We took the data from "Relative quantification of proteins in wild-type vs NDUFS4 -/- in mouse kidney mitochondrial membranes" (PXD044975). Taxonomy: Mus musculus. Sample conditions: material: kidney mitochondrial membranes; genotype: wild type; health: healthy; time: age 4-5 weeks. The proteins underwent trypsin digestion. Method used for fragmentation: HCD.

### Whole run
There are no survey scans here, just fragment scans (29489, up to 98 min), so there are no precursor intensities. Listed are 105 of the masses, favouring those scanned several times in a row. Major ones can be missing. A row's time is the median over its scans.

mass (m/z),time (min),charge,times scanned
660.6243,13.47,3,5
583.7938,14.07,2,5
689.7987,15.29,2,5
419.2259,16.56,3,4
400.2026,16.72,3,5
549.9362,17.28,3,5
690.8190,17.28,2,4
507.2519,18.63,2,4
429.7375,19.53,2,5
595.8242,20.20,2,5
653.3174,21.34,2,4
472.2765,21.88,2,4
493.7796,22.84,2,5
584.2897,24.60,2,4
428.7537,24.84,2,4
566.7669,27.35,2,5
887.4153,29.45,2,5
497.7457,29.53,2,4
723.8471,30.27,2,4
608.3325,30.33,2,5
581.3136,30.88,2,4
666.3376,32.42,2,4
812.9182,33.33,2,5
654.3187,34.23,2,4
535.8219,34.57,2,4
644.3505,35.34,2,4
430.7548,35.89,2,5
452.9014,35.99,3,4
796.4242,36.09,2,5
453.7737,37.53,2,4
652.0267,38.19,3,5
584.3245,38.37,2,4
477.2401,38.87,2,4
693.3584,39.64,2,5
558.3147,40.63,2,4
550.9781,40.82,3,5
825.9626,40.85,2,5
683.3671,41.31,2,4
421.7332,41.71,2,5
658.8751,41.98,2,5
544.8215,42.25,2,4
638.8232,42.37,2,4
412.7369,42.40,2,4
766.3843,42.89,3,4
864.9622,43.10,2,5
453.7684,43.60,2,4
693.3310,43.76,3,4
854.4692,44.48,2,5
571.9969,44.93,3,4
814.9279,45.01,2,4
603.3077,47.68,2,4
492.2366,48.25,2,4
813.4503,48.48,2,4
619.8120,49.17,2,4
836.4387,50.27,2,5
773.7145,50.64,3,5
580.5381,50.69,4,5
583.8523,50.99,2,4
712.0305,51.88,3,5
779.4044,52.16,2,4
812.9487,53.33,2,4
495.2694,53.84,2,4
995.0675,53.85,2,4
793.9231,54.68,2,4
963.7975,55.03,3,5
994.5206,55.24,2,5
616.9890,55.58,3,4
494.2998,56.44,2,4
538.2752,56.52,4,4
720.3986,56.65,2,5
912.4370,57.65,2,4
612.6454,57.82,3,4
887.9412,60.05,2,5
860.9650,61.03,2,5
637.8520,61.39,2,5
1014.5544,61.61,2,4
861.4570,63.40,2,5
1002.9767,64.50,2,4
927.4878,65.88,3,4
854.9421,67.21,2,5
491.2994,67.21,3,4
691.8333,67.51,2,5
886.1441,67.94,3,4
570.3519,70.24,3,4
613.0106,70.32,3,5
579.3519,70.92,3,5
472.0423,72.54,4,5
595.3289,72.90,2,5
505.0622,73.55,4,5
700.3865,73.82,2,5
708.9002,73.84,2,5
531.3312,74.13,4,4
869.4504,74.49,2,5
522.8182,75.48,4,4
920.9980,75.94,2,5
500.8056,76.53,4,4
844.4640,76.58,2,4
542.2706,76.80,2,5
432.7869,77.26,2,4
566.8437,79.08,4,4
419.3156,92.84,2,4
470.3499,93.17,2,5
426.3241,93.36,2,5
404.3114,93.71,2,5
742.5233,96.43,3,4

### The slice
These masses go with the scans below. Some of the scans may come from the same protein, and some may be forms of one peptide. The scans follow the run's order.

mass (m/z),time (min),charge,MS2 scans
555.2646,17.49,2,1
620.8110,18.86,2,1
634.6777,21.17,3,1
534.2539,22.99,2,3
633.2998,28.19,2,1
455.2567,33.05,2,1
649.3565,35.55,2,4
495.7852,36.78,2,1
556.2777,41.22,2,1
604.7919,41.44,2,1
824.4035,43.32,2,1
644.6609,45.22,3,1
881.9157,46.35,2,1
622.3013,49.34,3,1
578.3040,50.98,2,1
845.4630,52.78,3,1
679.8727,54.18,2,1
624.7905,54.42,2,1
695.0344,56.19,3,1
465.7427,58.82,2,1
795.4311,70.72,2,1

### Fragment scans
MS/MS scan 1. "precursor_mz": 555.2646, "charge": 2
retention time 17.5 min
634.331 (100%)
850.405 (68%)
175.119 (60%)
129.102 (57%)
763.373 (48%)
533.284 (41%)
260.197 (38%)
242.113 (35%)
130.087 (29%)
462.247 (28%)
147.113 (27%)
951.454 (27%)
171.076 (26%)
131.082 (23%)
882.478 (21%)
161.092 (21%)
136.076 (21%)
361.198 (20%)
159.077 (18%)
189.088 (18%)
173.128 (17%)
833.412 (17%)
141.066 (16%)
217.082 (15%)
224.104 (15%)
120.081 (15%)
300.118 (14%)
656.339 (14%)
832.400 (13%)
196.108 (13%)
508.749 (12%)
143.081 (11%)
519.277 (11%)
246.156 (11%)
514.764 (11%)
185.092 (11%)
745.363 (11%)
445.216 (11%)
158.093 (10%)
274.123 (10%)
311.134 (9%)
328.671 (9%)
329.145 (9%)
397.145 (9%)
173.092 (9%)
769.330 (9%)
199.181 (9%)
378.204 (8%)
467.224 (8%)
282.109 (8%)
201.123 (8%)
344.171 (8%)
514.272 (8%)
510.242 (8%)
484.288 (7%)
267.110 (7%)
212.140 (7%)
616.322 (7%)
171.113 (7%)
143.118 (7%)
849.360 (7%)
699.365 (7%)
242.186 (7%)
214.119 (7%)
Proposed sequence: GTTSETATWR
Chance of being right: 0.99
Other contenders: none close
Assigned peaks: 175.119 = y1; 361.198 = y2; 462.247 = y3; 533.284 = y4; 634.331 = y5; 763.373 = y6; 850.405 = y7; 951.454 = y8; 159.077 = b2; 158.093 = y1-NH3; 344.171 = y2-NH3; 445.216 = y3-NH3; 616.322 = y5-H2O; 745.363 = y6-H2O; 832.400 = y7-H2O; 467.224 = y8-H2O++; 141.066 = b2-H2O; 242.113 = b3-H2O; 329.145 = b4-H2O; 131.082 = a2; 161.092 = int TS-CO; 171.076 = int TS-H2O; 173.092 = int TA; 189.088 = int TS; 217.082 = int SE

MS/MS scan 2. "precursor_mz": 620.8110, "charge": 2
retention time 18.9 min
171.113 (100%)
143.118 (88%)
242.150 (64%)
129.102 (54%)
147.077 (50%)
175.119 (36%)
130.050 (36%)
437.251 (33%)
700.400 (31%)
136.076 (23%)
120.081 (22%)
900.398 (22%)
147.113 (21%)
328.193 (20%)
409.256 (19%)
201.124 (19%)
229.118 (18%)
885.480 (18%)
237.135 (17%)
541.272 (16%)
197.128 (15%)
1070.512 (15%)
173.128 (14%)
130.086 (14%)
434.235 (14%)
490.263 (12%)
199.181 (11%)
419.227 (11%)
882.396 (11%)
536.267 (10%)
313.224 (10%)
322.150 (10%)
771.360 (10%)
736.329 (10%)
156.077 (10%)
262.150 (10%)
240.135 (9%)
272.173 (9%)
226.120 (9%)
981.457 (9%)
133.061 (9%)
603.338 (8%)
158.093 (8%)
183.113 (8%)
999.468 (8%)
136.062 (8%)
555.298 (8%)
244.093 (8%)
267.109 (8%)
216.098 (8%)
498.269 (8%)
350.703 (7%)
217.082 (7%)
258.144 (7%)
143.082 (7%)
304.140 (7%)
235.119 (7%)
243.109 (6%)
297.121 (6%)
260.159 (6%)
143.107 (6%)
Proposed sequence: VAAVETEHGSIQ
Chance of being right: 0.99
Other contenders: none close
Assigned peaks: 147.077 = y1; 260.159 = y2; 541.272 = y5; 771.360 = y7; 900.398 = y8; 999.468 = y9; 1070.512 = y10; 171.113 = b2; 242.150 = b3; 981.457 = b10; 130.050 = y1-NH3; 882.396 = y8-H2O; 143.118 = a2; 240.135 = int GSI-H2O; 258.144 = int GSI

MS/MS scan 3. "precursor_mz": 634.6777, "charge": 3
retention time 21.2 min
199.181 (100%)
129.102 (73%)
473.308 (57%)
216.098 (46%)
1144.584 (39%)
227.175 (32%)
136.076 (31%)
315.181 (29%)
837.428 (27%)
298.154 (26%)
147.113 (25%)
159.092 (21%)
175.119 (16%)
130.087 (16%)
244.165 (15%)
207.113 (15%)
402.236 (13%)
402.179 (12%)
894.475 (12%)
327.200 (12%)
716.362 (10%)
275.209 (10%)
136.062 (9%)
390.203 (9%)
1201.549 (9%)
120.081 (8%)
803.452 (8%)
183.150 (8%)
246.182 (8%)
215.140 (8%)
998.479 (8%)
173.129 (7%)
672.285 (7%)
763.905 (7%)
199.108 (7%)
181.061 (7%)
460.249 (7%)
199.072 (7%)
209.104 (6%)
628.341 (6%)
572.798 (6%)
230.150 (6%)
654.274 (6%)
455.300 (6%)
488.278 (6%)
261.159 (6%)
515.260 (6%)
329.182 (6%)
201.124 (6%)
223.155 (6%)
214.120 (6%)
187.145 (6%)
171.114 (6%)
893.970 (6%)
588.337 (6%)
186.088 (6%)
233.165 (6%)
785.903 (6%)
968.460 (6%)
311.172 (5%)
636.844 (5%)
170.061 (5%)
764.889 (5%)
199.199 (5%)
Proposed sequence: ILSQWKPEDSKDPTKK picked at isotope +2
Chance of being right: 0.99
Other contenders: none close
Assigned peaks: 147.113 = y1; 275.209 = y2; 473.308 = y4; 588.337 = y5; 402.236 = y7++; 1144.584 = y10; 572.798 = y10++; 636.844 = y11++; 837.428 = y14++; 893.970 = y15++; 227.175 = b2; 628.341 = b5; 129.102 = y1-H2O; 130.087 = y1-NH3; 455.300 = y4-H2O; 515.260 = y9-H2O++; 199.181 = a2; 171.114 = int PT-CO; 173.129 = int LS-CO; 199.108 = int PT; 201.124 = int LS; 216.098 = int SQ; 230.150 = int TK; 311.172 = int LSQ-H2O; 315.181 = int WK; 327.200 = int PTK; 329.182 = int LSQ; 402.179 = int SQW; 672.285 = int PEDSKD; 159.092 = W immonium; 894.475 = y15++ M+1

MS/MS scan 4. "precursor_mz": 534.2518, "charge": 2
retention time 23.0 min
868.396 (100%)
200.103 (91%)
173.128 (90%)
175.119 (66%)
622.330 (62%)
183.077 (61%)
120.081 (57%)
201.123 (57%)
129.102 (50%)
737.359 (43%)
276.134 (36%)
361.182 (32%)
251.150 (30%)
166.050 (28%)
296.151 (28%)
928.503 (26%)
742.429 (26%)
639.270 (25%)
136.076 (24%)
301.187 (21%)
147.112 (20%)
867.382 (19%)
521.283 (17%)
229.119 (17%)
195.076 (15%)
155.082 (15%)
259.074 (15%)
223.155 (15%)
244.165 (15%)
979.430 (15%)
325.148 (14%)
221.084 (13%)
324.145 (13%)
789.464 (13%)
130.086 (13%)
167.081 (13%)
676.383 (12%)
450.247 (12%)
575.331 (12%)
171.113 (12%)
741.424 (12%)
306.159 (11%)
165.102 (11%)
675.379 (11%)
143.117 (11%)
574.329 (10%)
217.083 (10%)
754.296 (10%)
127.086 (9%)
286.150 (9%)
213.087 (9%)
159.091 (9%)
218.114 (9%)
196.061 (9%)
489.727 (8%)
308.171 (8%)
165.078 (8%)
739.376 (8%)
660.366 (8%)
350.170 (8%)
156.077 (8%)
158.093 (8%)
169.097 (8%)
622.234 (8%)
Proposed sequence: AQMDTAFQR
Chance of being right: 0.99
Other contenders: none close
Assigned peaks: 175.119 = y1; 450.247 = y3; 521.283 = y4; 622.330 = y5; 737.359 = y6; 868.396 = y7; 200.103 = b2; 158.093 = y1-NH3; 286.150 = y2-NH3; 979.430 = y8-NH3; 489.727 = y8-H2O++; 183.077 = b2-NH3; 120.081 = F immonium

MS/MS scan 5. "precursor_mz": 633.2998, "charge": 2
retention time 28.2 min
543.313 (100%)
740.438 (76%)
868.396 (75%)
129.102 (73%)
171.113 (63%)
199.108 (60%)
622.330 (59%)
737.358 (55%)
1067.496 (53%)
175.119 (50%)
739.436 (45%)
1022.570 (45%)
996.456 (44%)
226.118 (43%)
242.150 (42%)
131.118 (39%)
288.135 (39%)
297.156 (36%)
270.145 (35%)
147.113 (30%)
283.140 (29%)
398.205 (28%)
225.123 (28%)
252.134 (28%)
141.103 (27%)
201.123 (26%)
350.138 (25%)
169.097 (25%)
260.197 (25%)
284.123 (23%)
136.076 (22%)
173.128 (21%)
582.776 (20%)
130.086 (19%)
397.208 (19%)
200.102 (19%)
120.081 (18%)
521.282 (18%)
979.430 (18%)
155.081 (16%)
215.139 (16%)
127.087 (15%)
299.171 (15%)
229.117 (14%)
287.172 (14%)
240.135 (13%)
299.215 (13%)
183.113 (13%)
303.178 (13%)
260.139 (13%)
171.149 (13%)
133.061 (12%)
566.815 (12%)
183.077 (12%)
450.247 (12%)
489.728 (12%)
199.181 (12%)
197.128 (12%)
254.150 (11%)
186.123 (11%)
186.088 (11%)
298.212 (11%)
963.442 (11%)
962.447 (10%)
Relative to scan 4, this peptide measures about 198.10 Da heavier. The peaks in common include that scan's y1, y3, y4, y5, y6 and y7. Moved by the same mass: scan 4's b2 to 398.205 (b4 here).
Proposed sequence: TPAQMDTAFQR
Chance of being right: 0.99
Other contenders: none close
Assigned peaks: 175.119 = y1; 303.178 = y2; 450.247 = y3; 521.282 = y4; 622.330 = y5; 737.358 = y6; 868.396 = y7; 996.456 = y8; 1067.496 = y9; 582.776 = y10++; 199.108 = b2; 270.145 = b3; 398.205 = b4; 979.430 = y8-NH3; 489.728 = y8-H2O++; 252.134 = b3-H2O; 171.113 = a2; 242.150 = a3; 297.156 = int PAQ; 120.081 = F immonium

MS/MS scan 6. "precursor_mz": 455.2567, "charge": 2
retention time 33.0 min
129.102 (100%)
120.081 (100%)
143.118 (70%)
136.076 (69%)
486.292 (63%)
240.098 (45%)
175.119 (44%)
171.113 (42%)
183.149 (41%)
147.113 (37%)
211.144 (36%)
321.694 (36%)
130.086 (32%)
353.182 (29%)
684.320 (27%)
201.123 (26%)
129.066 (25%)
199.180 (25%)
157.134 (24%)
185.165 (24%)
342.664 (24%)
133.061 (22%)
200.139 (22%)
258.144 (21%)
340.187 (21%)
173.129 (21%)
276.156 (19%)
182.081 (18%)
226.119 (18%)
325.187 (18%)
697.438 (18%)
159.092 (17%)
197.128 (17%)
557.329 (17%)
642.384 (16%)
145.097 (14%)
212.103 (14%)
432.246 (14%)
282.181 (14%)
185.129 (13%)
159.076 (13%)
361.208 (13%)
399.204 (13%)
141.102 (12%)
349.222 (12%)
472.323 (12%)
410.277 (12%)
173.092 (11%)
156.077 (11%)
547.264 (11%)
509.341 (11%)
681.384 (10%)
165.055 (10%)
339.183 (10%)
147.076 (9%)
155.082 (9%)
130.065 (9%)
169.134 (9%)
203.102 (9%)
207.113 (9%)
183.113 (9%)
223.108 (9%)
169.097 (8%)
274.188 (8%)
Proposed sequence: [Gln->pyro-Glu]-QQLAPLEK
Chance of being right: 0.99
Other contenders: none close
Assigned peaks: 147.113 = y1; 276.156 = y2; 486.292 = y4; 557.329 = y5; 240.098 = b2; 353.182 = b3; 129.102 = y1-H2O; 130.086 = y1-NH3; 258.144 = y2-H2O; 212.103 = a2; 325.187 = a3

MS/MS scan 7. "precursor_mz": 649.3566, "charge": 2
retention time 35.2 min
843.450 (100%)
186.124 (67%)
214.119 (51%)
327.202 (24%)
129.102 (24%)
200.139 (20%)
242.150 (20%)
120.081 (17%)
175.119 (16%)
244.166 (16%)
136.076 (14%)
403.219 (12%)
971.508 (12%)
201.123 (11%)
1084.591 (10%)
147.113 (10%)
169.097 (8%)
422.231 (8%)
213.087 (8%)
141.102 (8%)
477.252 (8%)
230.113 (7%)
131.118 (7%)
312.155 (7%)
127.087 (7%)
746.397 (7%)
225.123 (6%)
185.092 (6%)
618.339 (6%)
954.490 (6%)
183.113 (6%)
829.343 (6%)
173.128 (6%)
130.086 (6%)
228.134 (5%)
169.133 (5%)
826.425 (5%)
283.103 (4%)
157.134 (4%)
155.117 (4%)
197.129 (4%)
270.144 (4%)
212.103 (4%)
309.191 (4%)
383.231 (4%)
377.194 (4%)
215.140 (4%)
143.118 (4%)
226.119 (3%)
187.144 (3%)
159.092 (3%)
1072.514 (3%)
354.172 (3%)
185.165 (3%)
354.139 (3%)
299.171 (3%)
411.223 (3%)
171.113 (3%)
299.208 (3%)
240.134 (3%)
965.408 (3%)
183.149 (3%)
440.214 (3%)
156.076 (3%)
Proposed sequence: NVLQPGAGAIMAR
Chance of being right: 0.99
Other contenders: none close
Assigned peaks: 175.119 = y1; 377.194 = y3; 618.339 = y6; 746.397 = y8; 843.450 = y9; 422.231 = y9++; 971.508 = y10; 1084.591 = y11; 214.119 = b2; 327.202 = b3; 826.425 = y9-NH3; 954.490 = y10-NH3; 309.191 = b3-H2O; 186.124 = a2; 299.208 = a3; 226.119 = int QP; 242.150 = int LQ

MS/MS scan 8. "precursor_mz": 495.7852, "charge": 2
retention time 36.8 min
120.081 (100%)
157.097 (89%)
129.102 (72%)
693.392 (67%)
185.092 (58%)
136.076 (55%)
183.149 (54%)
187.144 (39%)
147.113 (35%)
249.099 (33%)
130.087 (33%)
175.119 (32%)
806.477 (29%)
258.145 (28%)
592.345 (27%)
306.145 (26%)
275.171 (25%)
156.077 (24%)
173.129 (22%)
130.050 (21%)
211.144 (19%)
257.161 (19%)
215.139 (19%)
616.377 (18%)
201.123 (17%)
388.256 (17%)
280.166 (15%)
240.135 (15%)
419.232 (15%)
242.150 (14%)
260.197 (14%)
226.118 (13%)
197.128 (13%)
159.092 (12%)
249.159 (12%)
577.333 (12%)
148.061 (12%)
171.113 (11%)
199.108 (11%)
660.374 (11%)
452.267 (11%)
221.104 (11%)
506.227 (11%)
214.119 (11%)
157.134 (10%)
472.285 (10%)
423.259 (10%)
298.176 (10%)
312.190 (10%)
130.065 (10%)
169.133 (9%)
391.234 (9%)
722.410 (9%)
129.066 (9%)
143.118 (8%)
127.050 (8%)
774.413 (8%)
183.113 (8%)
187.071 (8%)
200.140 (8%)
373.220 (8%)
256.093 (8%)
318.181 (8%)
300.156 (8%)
Proposed sequence: SPITGFLQK
Chance of being right: 0.99
Other contenders: none close
Assigned peaks: 147.113 = y1; 275.171 = y2; 388.256 = y3; 592.345 = y5; 693.392 = y6; 806.477 = y7; 452.267 = y8++; 185.092 = b2; 298.176 = b3; 129.102 = y1-H2O; 130.087 = y1-NH3; 257.161 = y2-H2O; 258.145 = y2-NH3; 280.166 = b3-H2O; 157.097 = a2; 306.145 = int TGF; 312.190 = int PIT; 318.181 = int GFL; 120.081 = F immonium

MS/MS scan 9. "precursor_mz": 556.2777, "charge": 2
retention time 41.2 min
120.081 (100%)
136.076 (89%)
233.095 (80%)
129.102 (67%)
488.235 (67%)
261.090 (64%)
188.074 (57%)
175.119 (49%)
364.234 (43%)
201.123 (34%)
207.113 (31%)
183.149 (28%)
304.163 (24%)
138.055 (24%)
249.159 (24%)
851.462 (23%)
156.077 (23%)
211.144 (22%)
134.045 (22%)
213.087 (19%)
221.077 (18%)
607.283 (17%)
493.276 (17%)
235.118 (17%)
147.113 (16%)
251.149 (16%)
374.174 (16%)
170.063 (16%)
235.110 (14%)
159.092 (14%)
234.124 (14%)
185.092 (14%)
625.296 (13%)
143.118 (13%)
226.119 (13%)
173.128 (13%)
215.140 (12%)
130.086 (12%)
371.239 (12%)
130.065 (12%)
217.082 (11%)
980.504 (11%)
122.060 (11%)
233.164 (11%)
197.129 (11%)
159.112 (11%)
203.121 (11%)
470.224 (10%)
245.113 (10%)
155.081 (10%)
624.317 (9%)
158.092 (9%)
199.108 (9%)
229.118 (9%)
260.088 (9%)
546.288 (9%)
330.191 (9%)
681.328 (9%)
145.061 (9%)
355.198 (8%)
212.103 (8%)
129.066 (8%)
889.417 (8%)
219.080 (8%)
Proposed sequence: MELLHPLGSD
Chance of being right: 0.99
Other contenders: none close
Assigned peaks: 134.045 = y1; 221.077 = y2; 488.235 = y5; 625.296 = y6; 851.462 = y8; 980.504 = y9; 261.090 = b2; 374.174 = b3; 624.317 = b5; 260.088 = y3-H2O; 470.224 = y5-H2O; 607.283 = y6-H2O; 233.095 = a2; 355.198 = int PLGS; 364.234 = int LLH; 493.276 = int ELLH

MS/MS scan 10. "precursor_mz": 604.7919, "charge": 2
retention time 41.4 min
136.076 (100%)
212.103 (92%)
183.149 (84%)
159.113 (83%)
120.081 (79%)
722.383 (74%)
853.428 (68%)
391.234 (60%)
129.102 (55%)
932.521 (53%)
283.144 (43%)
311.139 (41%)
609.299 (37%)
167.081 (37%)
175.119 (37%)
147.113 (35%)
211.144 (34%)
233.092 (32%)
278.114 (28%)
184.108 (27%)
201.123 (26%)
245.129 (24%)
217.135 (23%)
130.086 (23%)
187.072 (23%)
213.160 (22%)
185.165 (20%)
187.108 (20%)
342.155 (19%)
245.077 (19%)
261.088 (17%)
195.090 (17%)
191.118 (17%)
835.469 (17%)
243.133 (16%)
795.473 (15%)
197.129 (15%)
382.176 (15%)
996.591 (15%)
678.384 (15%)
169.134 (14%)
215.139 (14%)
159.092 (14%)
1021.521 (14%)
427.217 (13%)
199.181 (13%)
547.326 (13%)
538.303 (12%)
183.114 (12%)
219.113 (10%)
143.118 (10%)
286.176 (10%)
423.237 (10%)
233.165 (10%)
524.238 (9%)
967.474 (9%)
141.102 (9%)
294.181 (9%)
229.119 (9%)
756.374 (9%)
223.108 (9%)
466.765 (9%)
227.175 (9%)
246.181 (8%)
Proposed sequence: GSPNPSMFPFK
Chance of being right: 0.99
Other contenders: none close
Assigned peaks: 147.113 = y1; 294.181 = y2; 391.234 = y3; 538.303 = y4; 756.374 = y6; 853.428 = y7; 427.217 = y7++; 967.474 = y8; 129.102 = y1-H2O; 130.086 = y1-NH3; 120.081 = F immonium

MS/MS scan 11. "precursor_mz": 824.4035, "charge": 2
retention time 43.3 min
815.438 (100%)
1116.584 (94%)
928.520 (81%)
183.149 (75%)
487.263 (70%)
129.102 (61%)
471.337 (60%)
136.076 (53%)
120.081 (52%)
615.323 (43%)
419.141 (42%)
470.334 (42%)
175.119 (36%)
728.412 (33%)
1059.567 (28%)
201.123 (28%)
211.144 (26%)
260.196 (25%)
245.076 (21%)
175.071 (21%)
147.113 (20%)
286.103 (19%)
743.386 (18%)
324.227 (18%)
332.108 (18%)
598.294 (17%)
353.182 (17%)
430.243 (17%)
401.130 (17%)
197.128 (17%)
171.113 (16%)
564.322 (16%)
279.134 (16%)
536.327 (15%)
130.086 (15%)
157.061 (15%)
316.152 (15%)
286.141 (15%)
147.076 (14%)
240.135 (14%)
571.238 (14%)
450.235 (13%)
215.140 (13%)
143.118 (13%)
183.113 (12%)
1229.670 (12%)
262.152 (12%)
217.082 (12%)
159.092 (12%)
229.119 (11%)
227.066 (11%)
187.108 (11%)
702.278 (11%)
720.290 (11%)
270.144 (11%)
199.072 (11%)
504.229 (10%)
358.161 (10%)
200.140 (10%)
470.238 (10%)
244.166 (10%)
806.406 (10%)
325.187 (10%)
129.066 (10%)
Proposed sequence: SSEDLGMLSIQGPASR
Chance of being right: 0.99
Other contenders: none close
Assigned peaks: 175.119 = y1; 262.152 = y2; 430.243 = y4; 487.263 = y5; 615.323 = y6; 728.412 = y7; 815.438 = y8; 928.520 = y9; 1059.567 = y10; 1116.584 = y11; 1229.670 = y12; 175.071 = b2; 419.141 = b4; 720.290 = b7; 470.238 = y5-NH3; 598.294 = y6-NH3; 157.061 = b2-H2O; 286.103 = b3-H2O; 401.130 = b4-H2O; 571.238 = b6-H2O; 702.278 = b7-H2O; 147.076 = a2; 143.118 = int LG-CO; 171.113 = int LG; 183.113 = int LS-H2O; 199.072 = int SE-H2O; 201.123 = int LS; 217.082 = int SE; 227.066 = int ED-H2O; 229.119 = int DL; 245.076 = int ED; 286.141 = int DLG; 332.108 = int SED; 358.161 = int EDL

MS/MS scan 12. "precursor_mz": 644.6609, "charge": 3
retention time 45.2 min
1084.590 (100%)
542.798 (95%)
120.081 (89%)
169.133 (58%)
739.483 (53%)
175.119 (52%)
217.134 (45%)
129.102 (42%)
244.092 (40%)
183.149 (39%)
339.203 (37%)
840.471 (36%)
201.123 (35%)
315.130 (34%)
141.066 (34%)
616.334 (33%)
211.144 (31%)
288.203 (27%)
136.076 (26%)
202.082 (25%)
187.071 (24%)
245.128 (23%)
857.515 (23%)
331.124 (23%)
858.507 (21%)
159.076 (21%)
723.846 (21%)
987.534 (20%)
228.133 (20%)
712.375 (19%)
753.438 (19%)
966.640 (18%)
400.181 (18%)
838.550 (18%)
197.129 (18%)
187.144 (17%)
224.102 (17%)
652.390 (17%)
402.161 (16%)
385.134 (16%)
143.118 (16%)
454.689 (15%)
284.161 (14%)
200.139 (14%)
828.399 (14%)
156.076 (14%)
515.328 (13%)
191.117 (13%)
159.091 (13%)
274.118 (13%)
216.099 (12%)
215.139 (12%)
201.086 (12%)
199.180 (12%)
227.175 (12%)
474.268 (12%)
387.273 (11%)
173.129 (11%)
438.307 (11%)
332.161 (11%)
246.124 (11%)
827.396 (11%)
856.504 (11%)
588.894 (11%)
Proposed sequence: ADLSNEAFPFSTHQLVR
Chance of being right: 0.99
Other contenders: none close
Assigned peaks: 175.119 = y1; 387.273 = y3; 515.328 = y4; 652.390 = y5; 753.438 = y6; 840.471 = y7; 987.534 = y8; 1084.590 = y9; 542.798 = y9++; 616.334 = y10++; 187.071 = b2; 159.076 = a2; 315.130 = int NEA; 331.124 = int SNE; 332.161 = int PFS; 402.161 = int SNEA; 120.081 = F immonium

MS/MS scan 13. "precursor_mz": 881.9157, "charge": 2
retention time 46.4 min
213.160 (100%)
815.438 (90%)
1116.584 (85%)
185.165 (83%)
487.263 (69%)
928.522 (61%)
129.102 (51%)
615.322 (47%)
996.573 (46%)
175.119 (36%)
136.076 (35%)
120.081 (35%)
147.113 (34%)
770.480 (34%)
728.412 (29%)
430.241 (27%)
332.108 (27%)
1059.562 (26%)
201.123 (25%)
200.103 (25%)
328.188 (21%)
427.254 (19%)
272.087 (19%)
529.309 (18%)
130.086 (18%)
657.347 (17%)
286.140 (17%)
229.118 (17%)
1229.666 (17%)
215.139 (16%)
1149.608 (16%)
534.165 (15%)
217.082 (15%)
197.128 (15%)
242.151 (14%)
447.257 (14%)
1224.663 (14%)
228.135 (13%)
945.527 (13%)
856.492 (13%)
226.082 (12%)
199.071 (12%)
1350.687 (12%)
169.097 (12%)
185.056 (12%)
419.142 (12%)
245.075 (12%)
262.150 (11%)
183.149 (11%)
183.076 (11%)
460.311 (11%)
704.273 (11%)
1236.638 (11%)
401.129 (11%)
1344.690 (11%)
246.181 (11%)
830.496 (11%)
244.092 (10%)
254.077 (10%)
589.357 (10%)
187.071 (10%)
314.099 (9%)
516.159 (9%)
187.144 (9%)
Relative to scan 11, this peptide measures about 115.02 Da heavier. Shared peaks include scan 11's y5, y6, y7, y8, y9, y10, y11 and y12. Moved by the same mass: scan 11's b4 to 534.165 (b5 here).
Proposed sequence: DSSEDLGMLSIQGPASR
Chance of being right: 0.99
Other contenders: none close
Assigned peaks: 175.119 = y1; 262.150 = y2; 430.241 = y4; 487.263 = y5; 615.322 = y6; 728.412 = y7; 815.438 = y8; 928.522 = y9; 1059.562 = y10; 1116.584 = y11; 1229.666 = y12; 1344.690 = y13; 419.142 = b4; 534.165 = b5; 704.273 = b7; 185.056 = b2-H2O; 272.087 = b3-H2O; 401.129 = b4-H2O; 516.159 = b5-H2O; 286.140 = int DLG; 314.099 = int SED-H2O; 332.108 = int SED

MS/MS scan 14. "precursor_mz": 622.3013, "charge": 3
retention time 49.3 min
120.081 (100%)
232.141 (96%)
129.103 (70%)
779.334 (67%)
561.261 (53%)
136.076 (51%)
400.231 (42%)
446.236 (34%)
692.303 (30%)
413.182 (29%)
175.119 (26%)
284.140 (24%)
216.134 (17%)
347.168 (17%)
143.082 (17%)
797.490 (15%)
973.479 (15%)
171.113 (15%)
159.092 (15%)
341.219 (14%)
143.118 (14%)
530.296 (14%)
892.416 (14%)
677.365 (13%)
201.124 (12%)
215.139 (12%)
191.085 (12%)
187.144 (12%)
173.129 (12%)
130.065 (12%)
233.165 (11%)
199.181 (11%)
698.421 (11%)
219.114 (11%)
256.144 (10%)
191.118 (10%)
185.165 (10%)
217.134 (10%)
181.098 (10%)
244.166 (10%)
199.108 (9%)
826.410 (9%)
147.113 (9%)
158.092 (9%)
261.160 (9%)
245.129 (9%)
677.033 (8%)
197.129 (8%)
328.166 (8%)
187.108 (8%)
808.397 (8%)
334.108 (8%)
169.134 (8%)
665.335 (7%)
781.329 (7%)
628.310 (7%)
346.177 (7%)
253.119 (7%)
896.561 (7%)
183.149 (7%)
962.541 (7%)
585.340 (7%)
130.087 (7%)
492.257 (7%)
Proposed sequence: SKPWEPTFLSMDVDGR
Chance of being right: 0.99
Other contenders: none close
Assigned peaks: 175.119 = y1; 232.141 = y2; 347.168 = y3; 446.236 = y4; 561.261 = y5; 692.303 = y6; 779.334 = y7; 892.416 = y8; 216.134 = b2; 628.310 = b5; 826.410 = b7; 973.479 = b8; 158.092 = y1-NH3; 199.108 = b2-NH3; 808.397 = b7-H2O; 173.129 = int LS-CO; 201.124 = int LS; 233.165 = int FL-CO; 256.144 = int PW-CO; 261.160 = int FL; 284.140 = int PW; 328.166 = int PTF-H2O; 334.108 = int SMD; 346.177 = int PTF; 413.182 = int PWE; 120.081 = F immonium; 159.092 = W immonium

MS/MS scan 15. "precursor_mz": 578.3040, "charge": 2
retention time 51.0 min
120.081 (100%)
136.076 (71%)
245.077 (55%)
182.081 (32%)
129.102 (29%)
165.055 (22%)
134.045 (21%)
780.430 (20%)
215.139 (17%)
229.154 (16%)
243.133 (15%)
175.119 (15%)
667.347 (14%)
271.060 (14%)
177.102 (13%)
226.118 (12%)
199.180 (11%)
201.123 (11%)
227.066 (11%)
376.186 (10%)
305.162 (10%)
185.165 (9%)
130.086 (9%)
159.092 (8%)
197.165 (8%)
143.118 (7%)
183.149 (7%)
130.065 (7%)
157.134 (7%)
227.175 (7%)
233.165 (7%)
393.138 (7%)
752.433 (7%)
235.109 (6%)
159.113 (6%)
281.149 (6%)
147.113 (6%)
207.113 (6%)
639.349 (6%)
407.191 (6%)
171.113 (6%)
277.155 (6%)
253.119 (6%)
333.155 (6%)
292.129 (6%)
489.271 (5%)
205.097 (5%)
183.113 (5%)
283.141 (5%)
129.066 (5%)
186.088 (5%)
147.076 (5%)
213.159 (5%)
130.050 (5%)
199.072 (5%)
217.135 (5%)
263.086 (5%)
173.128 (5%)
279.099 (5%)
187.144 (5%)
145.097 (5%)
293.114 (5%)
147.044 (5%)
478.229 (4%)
Proposed sequence: KYDFLIIED
Chance of being right: 0.90
Other contenders: none close
Assigned peaks: 134.045 = y1; 263.086 = y2; 407.191 = b3; 667.347 = b5; 780.430 = b6; 245.077 = y2-H2O; 639.349 = a5; 752.433 = a6; 376.186 = int DFL; 489.271 = int DFLI; 120.081 = F immonium; 136.076 = Y immonium

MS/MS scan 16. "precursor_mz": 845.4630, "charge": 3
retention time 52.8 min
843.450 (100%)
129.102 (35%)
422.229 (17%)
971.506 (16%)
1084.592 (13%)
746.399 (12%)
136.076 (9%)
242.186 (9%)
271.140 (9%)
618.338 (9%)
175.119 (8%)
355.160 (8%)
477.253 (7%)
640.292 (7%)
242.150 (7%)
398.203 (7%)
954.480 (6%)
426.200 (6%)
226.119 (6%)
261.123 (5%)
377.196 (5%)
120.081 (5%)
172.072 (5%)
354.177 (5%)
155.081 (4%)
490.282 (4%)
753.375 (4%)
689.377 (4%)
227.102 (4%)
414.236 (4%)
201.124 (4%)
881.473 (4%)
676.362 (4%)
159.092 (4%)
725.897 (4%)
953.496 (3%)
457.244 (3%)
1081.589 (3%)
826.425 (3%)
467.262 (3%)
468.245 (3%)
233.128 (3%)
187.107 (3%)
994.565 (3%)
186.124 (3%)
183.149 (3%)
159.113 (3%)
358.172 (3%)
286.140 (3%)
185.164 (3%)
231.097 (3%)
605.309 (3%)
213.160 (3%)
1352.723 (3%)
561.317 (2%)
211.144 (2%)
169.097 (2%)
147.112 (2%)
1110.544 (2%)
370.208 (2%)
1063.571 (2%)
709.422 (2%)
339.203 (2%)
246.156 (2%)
Compared with scan 7, this peptide measures about 1236.67 Da heavier. Shared peaks include that scan's y1, y3, y6, y8, y9, y9++, y10 and y11.
Proposed sequence: LKPEQLGDISVGNVLQPGAGAIMAR
Chance of being right: 0.99
Other contenders: none close
Assigned peaks: 175.119 = y1; 246.156 = y2; 377.196 = y3; 490.282 = y4; 561.317 = y5; 618.338 = y6; 689.377 = y7; 746.399 = y8; 843.450 = y9; 422.229 = y9++; 971.506 = y10; 1084.592 = y11; 242.186 = b2; 709.422 = b6; 881.473 = b8; 994.565 = b9; 1081.589 = b10; 676.362 = b13++; 725.897 = b14++; 826.425 = y9-NH3; 954.480 = y10-NH3; 1063.571 = b10-H2O; 155.081 = int PG; 159.113 = int SV-CO; 169.097 = int SV-H2O; 172.072 = int GN; 185.164 = int VL-CO; 187.107 = int SV; 201.124 = int IS; 213.160 = int VL; 226.119 = int QP; 227.102 = int PE; 242.150 = int QL; 271.140 = int VGN; 286.140 = int LGD; 339.203 = int LQP; 354.177 = int QPGA; 355.160 = int PEQ; 358.172 = int SVGN; 370.208 = int VGNV; 467.262 = int PGAGAI; 468.245 = int PEQL; 640.292 = int PEQLGD

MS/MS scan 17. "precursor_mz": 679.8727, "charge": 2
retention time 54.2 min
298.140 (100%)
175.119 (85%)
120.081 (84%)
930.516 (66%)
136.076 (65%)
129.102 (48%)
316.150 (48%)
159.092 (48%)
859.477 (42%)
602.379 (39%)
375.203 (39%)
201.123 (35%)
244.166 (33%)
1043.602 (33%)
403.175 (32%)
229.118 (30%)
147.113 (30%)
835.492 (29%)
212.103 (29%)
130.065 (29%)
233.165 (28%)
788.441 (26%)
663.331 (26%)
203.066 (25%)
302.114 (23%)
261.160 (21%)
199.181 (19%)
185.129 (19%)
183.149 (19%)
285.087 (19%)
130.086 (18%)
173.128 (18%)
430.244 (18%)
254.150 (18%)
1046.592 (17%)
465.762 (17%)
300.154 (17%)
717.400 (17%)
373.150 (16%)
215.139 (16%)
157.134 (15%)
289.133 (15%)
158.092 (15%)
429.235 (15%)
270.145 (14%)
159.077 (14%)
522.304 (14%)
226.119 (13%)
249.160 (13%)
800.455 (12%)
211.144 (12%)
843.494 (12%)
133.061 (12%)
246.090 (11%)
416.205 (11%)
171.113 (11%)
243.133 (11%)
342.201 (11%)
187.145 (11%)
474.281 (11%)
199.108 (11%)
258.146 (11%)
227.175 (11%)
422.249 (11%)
Proposed sequence: DSILAAADKWLR
Chance of being right: 0.99
Other contenders: none close
Assigned peaks: 175.119 = y1; 474.281 = y3; 602.379 = y4; 717.400 = y5; 788.441 = y6; 859.477 = y7; 430.244 = y7++; 930.516 = y8; 465.762 = y8++; 1043.602 = y9; 522.304 = y9++; 203.066 = b2; 316.150 = b3; 429.235 = b4; 158.092 = y1-NH3; 298.140 = b3-H2O; 159.092 = W immonium

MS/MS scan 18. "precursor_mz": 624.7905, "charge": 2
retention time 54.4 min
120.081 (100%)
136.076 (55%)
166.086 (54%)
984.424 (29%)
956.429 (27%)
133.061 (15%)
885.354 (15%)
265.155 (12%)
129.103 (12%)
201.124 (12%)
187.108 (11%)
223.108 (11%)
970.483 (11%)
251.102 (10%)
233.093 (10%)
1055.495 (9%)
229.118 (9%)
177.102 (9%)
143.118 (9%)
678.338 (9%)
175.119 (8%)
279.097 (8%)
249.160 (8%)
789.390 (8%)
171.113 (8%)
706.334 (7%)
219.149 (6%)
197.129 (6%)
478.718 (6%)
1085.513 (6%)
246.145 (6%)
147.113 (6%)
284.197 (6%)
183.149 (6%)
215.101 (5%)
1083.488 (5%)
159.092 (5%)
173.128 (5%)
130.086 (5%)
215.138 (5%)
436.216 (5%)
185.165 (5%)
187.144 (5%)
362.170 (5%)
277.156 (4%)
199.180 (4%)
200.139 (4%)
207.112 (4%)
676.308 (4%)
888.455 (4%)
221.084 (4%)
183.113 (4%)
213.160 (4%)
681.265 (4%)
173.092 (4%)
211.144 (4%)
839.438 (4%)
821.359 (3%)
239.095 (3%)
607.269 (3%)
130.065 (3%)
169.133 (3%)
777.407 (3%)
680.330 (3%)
Proposed sequence: YDMDRFGVVF
Chance of being right: 0.99
Other contenders: none close
Assigned peaks: 166.086 = y1; 265.155 = y2; 839.438 = y7; 970.483 = y8; 1085.513 = y9; 279.097 = b2; 681.265 = b5; 885.354 = b7; 984.424 = b8; 1083.488 = b9; 251.102 = a2; 956.429 = a8; 1055.495 = a9; 120.081 = F immonium; 136.076 = Y immonium

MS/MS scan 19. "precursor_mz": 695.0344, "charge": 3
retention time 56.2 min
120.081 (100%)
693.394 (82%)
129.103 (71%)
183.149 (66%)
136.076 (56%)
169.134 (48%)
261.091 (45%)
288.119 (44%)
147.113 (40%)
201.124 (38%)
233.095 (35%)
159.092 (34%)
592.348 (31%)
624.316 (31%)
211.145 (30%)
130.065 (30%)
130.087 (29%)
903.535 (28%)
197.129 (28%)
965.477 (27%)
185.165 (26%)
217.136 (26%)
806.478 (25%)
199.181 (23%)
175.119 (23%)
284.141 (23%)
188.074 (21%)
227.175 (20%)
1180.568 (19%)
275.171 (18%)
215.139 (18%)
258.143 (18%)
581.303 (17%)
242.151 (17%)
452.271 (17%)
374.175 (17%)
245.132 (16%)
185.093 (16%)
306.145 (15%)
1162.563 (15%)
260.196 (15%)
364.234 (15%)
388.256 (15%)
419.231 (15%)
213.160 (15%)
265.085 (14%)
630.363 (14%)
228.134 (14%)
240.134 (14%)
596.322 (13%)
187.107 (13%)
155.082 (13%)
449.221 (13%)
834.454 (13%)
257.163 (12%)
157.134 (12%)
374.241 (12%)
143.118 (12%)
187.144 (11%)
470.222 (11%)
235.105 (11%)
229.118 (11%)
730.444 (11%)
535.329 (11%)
Relative to scan 9, the neutral mass is about 971.54 Da heavier. Recurring here: that scan's b2, b3 and b5.
Proposed sequence: MELLHPLGSDSPITGFLQK
Chance of being right: 0.99
Other contenders: none close
Assigned peaks: 147.113 = y1; 275.171 = y2; 388.256 = y3; 535.329 = y4; 592.348 = y5; 693.394 = y6; 806.478 = y7; 903.535 = y8; 452.271 = y8++; 261.091 = b2; 374.175 = b3; 624.316 = b5; 834.454 = b7; 1180.568 = b11; 129.103 = y1-H2O; 130.087 = y1-NH3; 257.163 = y2-H2O; 258.143 = y2-NH3; 1162.563 = b11-H2O; 233.095 = a2; 596.322 = a5; 306.145 = int TGF; 364.234 = int LLH; 419.231 = int ITGF; 470.222 = int PLGSD; 120.081 = F immonium

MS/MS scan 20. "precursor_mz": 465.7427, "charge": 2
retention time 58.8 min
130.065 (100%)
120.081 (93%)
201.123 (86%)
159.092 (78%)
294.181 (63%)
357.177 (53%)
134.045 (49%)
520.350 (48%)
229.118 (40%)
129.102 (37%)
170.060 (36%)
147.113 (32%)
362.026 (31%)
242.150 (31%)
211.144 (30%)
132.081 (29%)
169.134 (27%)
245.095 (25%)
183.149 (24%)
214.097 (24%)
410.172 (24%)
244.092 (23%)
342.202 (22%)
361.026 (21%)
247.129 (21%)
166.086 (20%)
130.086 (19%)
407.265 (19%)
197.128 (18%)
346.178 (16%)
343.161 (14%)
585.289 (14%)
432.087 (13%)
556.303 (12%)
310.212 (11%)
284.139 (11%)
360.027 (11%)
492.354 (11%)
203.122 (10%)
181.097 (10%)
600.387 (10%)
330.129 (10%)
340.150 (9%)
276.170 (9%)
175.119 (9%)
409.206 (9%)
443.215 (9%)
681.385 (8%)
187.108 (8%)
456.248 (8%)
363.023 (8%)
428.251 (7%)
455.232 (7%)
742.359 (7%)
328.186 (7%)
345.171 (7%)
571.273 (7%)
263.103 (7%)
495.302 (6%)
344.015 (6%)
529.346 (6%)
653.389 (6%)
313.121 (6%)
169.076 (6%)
Proposed sequence: DILQDVLD
Chance of being right: 0.65
Other contenders: anything else - 0.35
Assigned peaks: 134.045 = y1; 247.129 = y2; 229.118 = b2; 342.202 = b3; 585.289 = b5; 328.186 = y3-H2O; 443.215 = y4-H2O; 571.273 = y5-H2O; 201.123 = a2

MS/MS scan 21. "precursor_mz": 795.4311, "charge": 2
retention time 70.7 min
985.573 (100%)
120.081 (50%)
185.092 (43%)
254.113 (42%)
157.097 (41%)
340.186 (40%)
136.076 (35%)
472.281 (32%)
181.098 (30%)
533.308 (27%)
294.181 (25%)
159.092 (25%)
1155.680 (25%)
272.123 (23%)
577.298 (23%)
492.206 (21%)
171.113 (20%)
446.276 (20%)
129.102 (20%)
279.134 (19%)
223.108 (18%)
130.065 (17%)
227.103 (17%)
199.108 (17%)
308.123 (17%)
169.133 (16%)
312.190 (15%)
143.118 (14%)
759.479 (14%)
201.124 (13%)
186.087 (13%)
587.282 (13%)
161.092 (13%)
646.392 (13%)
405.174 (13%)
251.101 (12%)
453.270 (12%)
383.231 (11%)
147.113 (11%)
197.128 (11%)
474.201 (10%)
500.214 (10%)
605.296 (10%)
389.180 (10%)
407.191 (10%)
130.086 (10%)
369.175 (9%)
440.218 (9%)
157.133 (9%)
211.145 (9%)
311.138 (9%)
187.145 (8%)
Proposed sequence: SPSYGIPELLSWLK
Chance of being right: 0.99
Other contenders: none close
Assigned peaks: 147.113 = y1; 446.276 = y3; 533.308 = y4; 646.392 = y5; 759.479 = y6; 985.573 = y8; 1155.680 = y10; 185.092 = b2; 272.123 = b3; 492.206 = b5; 605.296 = b6; 129.102 = y1-H2O; 130.086 = y1-NH3; 254.113 = b3-H2O; 474.201 = b5-H2O; 587.282 = b6-H2O; 157.097 = a2; 577.298 = a6; 143.118 = int GI-CO; 171.113 = int GI; 199.108 = int PE-CO; 201.124 = int LS; 211.145 = int IP; 223.108 = int SY-CO; 227.103 = int PE; 251.101 = int SY; 308.123 = int SYG; 340.186 = int IPE; 405.174 = int PSYG; 453.270 = int IPEL; 136.076 = Y immonium; 159.092 = W immonium

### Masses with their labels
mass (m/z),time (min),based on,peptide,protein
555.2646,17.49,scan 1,GTTSETATWR,Mme
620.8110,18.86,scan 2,VAAVETEHGSIQ,Sardh
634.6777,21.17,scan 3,ILSQWKPEDSKDPTKK picked at isotope +2,Aadat
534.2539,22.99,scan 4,AQMDTAFQR,Aadat
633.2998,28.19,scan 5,TPAQMDTAFQR,Aadat
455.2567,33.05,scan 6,[Gln->pyro-Glu]-QQLAPLEK,Mcu
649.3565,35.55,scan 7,NVLQPGAGAIMAR,Acaa1b
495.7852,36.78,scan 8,SPITGFLQK,Mcee
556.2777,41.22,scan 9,MELLHPLGSD,Mcee
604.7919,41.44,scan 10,GSPNPSMFPFK,Aadat
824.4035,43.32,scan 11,SSEDLGMLSIQGPASR,Sardh
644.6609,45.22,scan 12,ADLSNEAFPFSTHQLVR,Sardh
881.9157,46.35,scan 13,DSSEDLGMLSIQGPASR,Sardh
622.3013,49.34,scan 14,SKPWEPTFLSMDVDGR,Aadat
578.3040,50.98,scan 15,KYDFLIIED,Aadat
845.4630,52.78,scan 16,LKPEQLGDISVGNVLQPGAGAIMAR,Acaa1b
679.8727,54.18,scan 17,DSILAAADKWLR,Aadat
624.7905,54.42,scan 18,YDMDRFGVVF,Ndufs7
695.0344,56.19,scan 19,MELLHPLGSDSPITGFLQK,Mcee
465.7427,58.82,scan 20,DILQDVLD (uncertain),"Sardh, if the peptide is right"
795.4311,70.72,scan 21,SPSYGIPELLSWLK,Aadat

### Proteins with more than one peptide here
- Scans 2, 11, 12 and 13: 4 peptides of Sarcosine dehydrogenase, mitochondrial (Sardh, Q99LB7). These scans cover residues 253-264, 676-692 and 701-717 of its 919 residues. Scan 20 may belong here too.
- Scans 3, 4, 5, 10, 14, 15, 17 and 21: 8 peptides of Kynurenine/alpha-aminoadipate aminotransferase, mitochondrial (Aadat, Q9WVM8). These scans cover residues 39-49, 75-88, 174-189, 222-230, 239-254, 331-342 and 406-416 of its 425 residues.
- Scans 7 and 16: 2 peptides of 3-ketoacyl-CoA thiolase B, peroxisomal (Acaa1b, Q8VCH0). These scans cover residues 78-102 of its 424 residues.
- Scans 8, 9 and 19: 3 peptides of Methylmalonyl-CoA epimerase, mitochondrial (Mcee, Q9D1I5). These scans cover residues 98-116 of its 178 residues.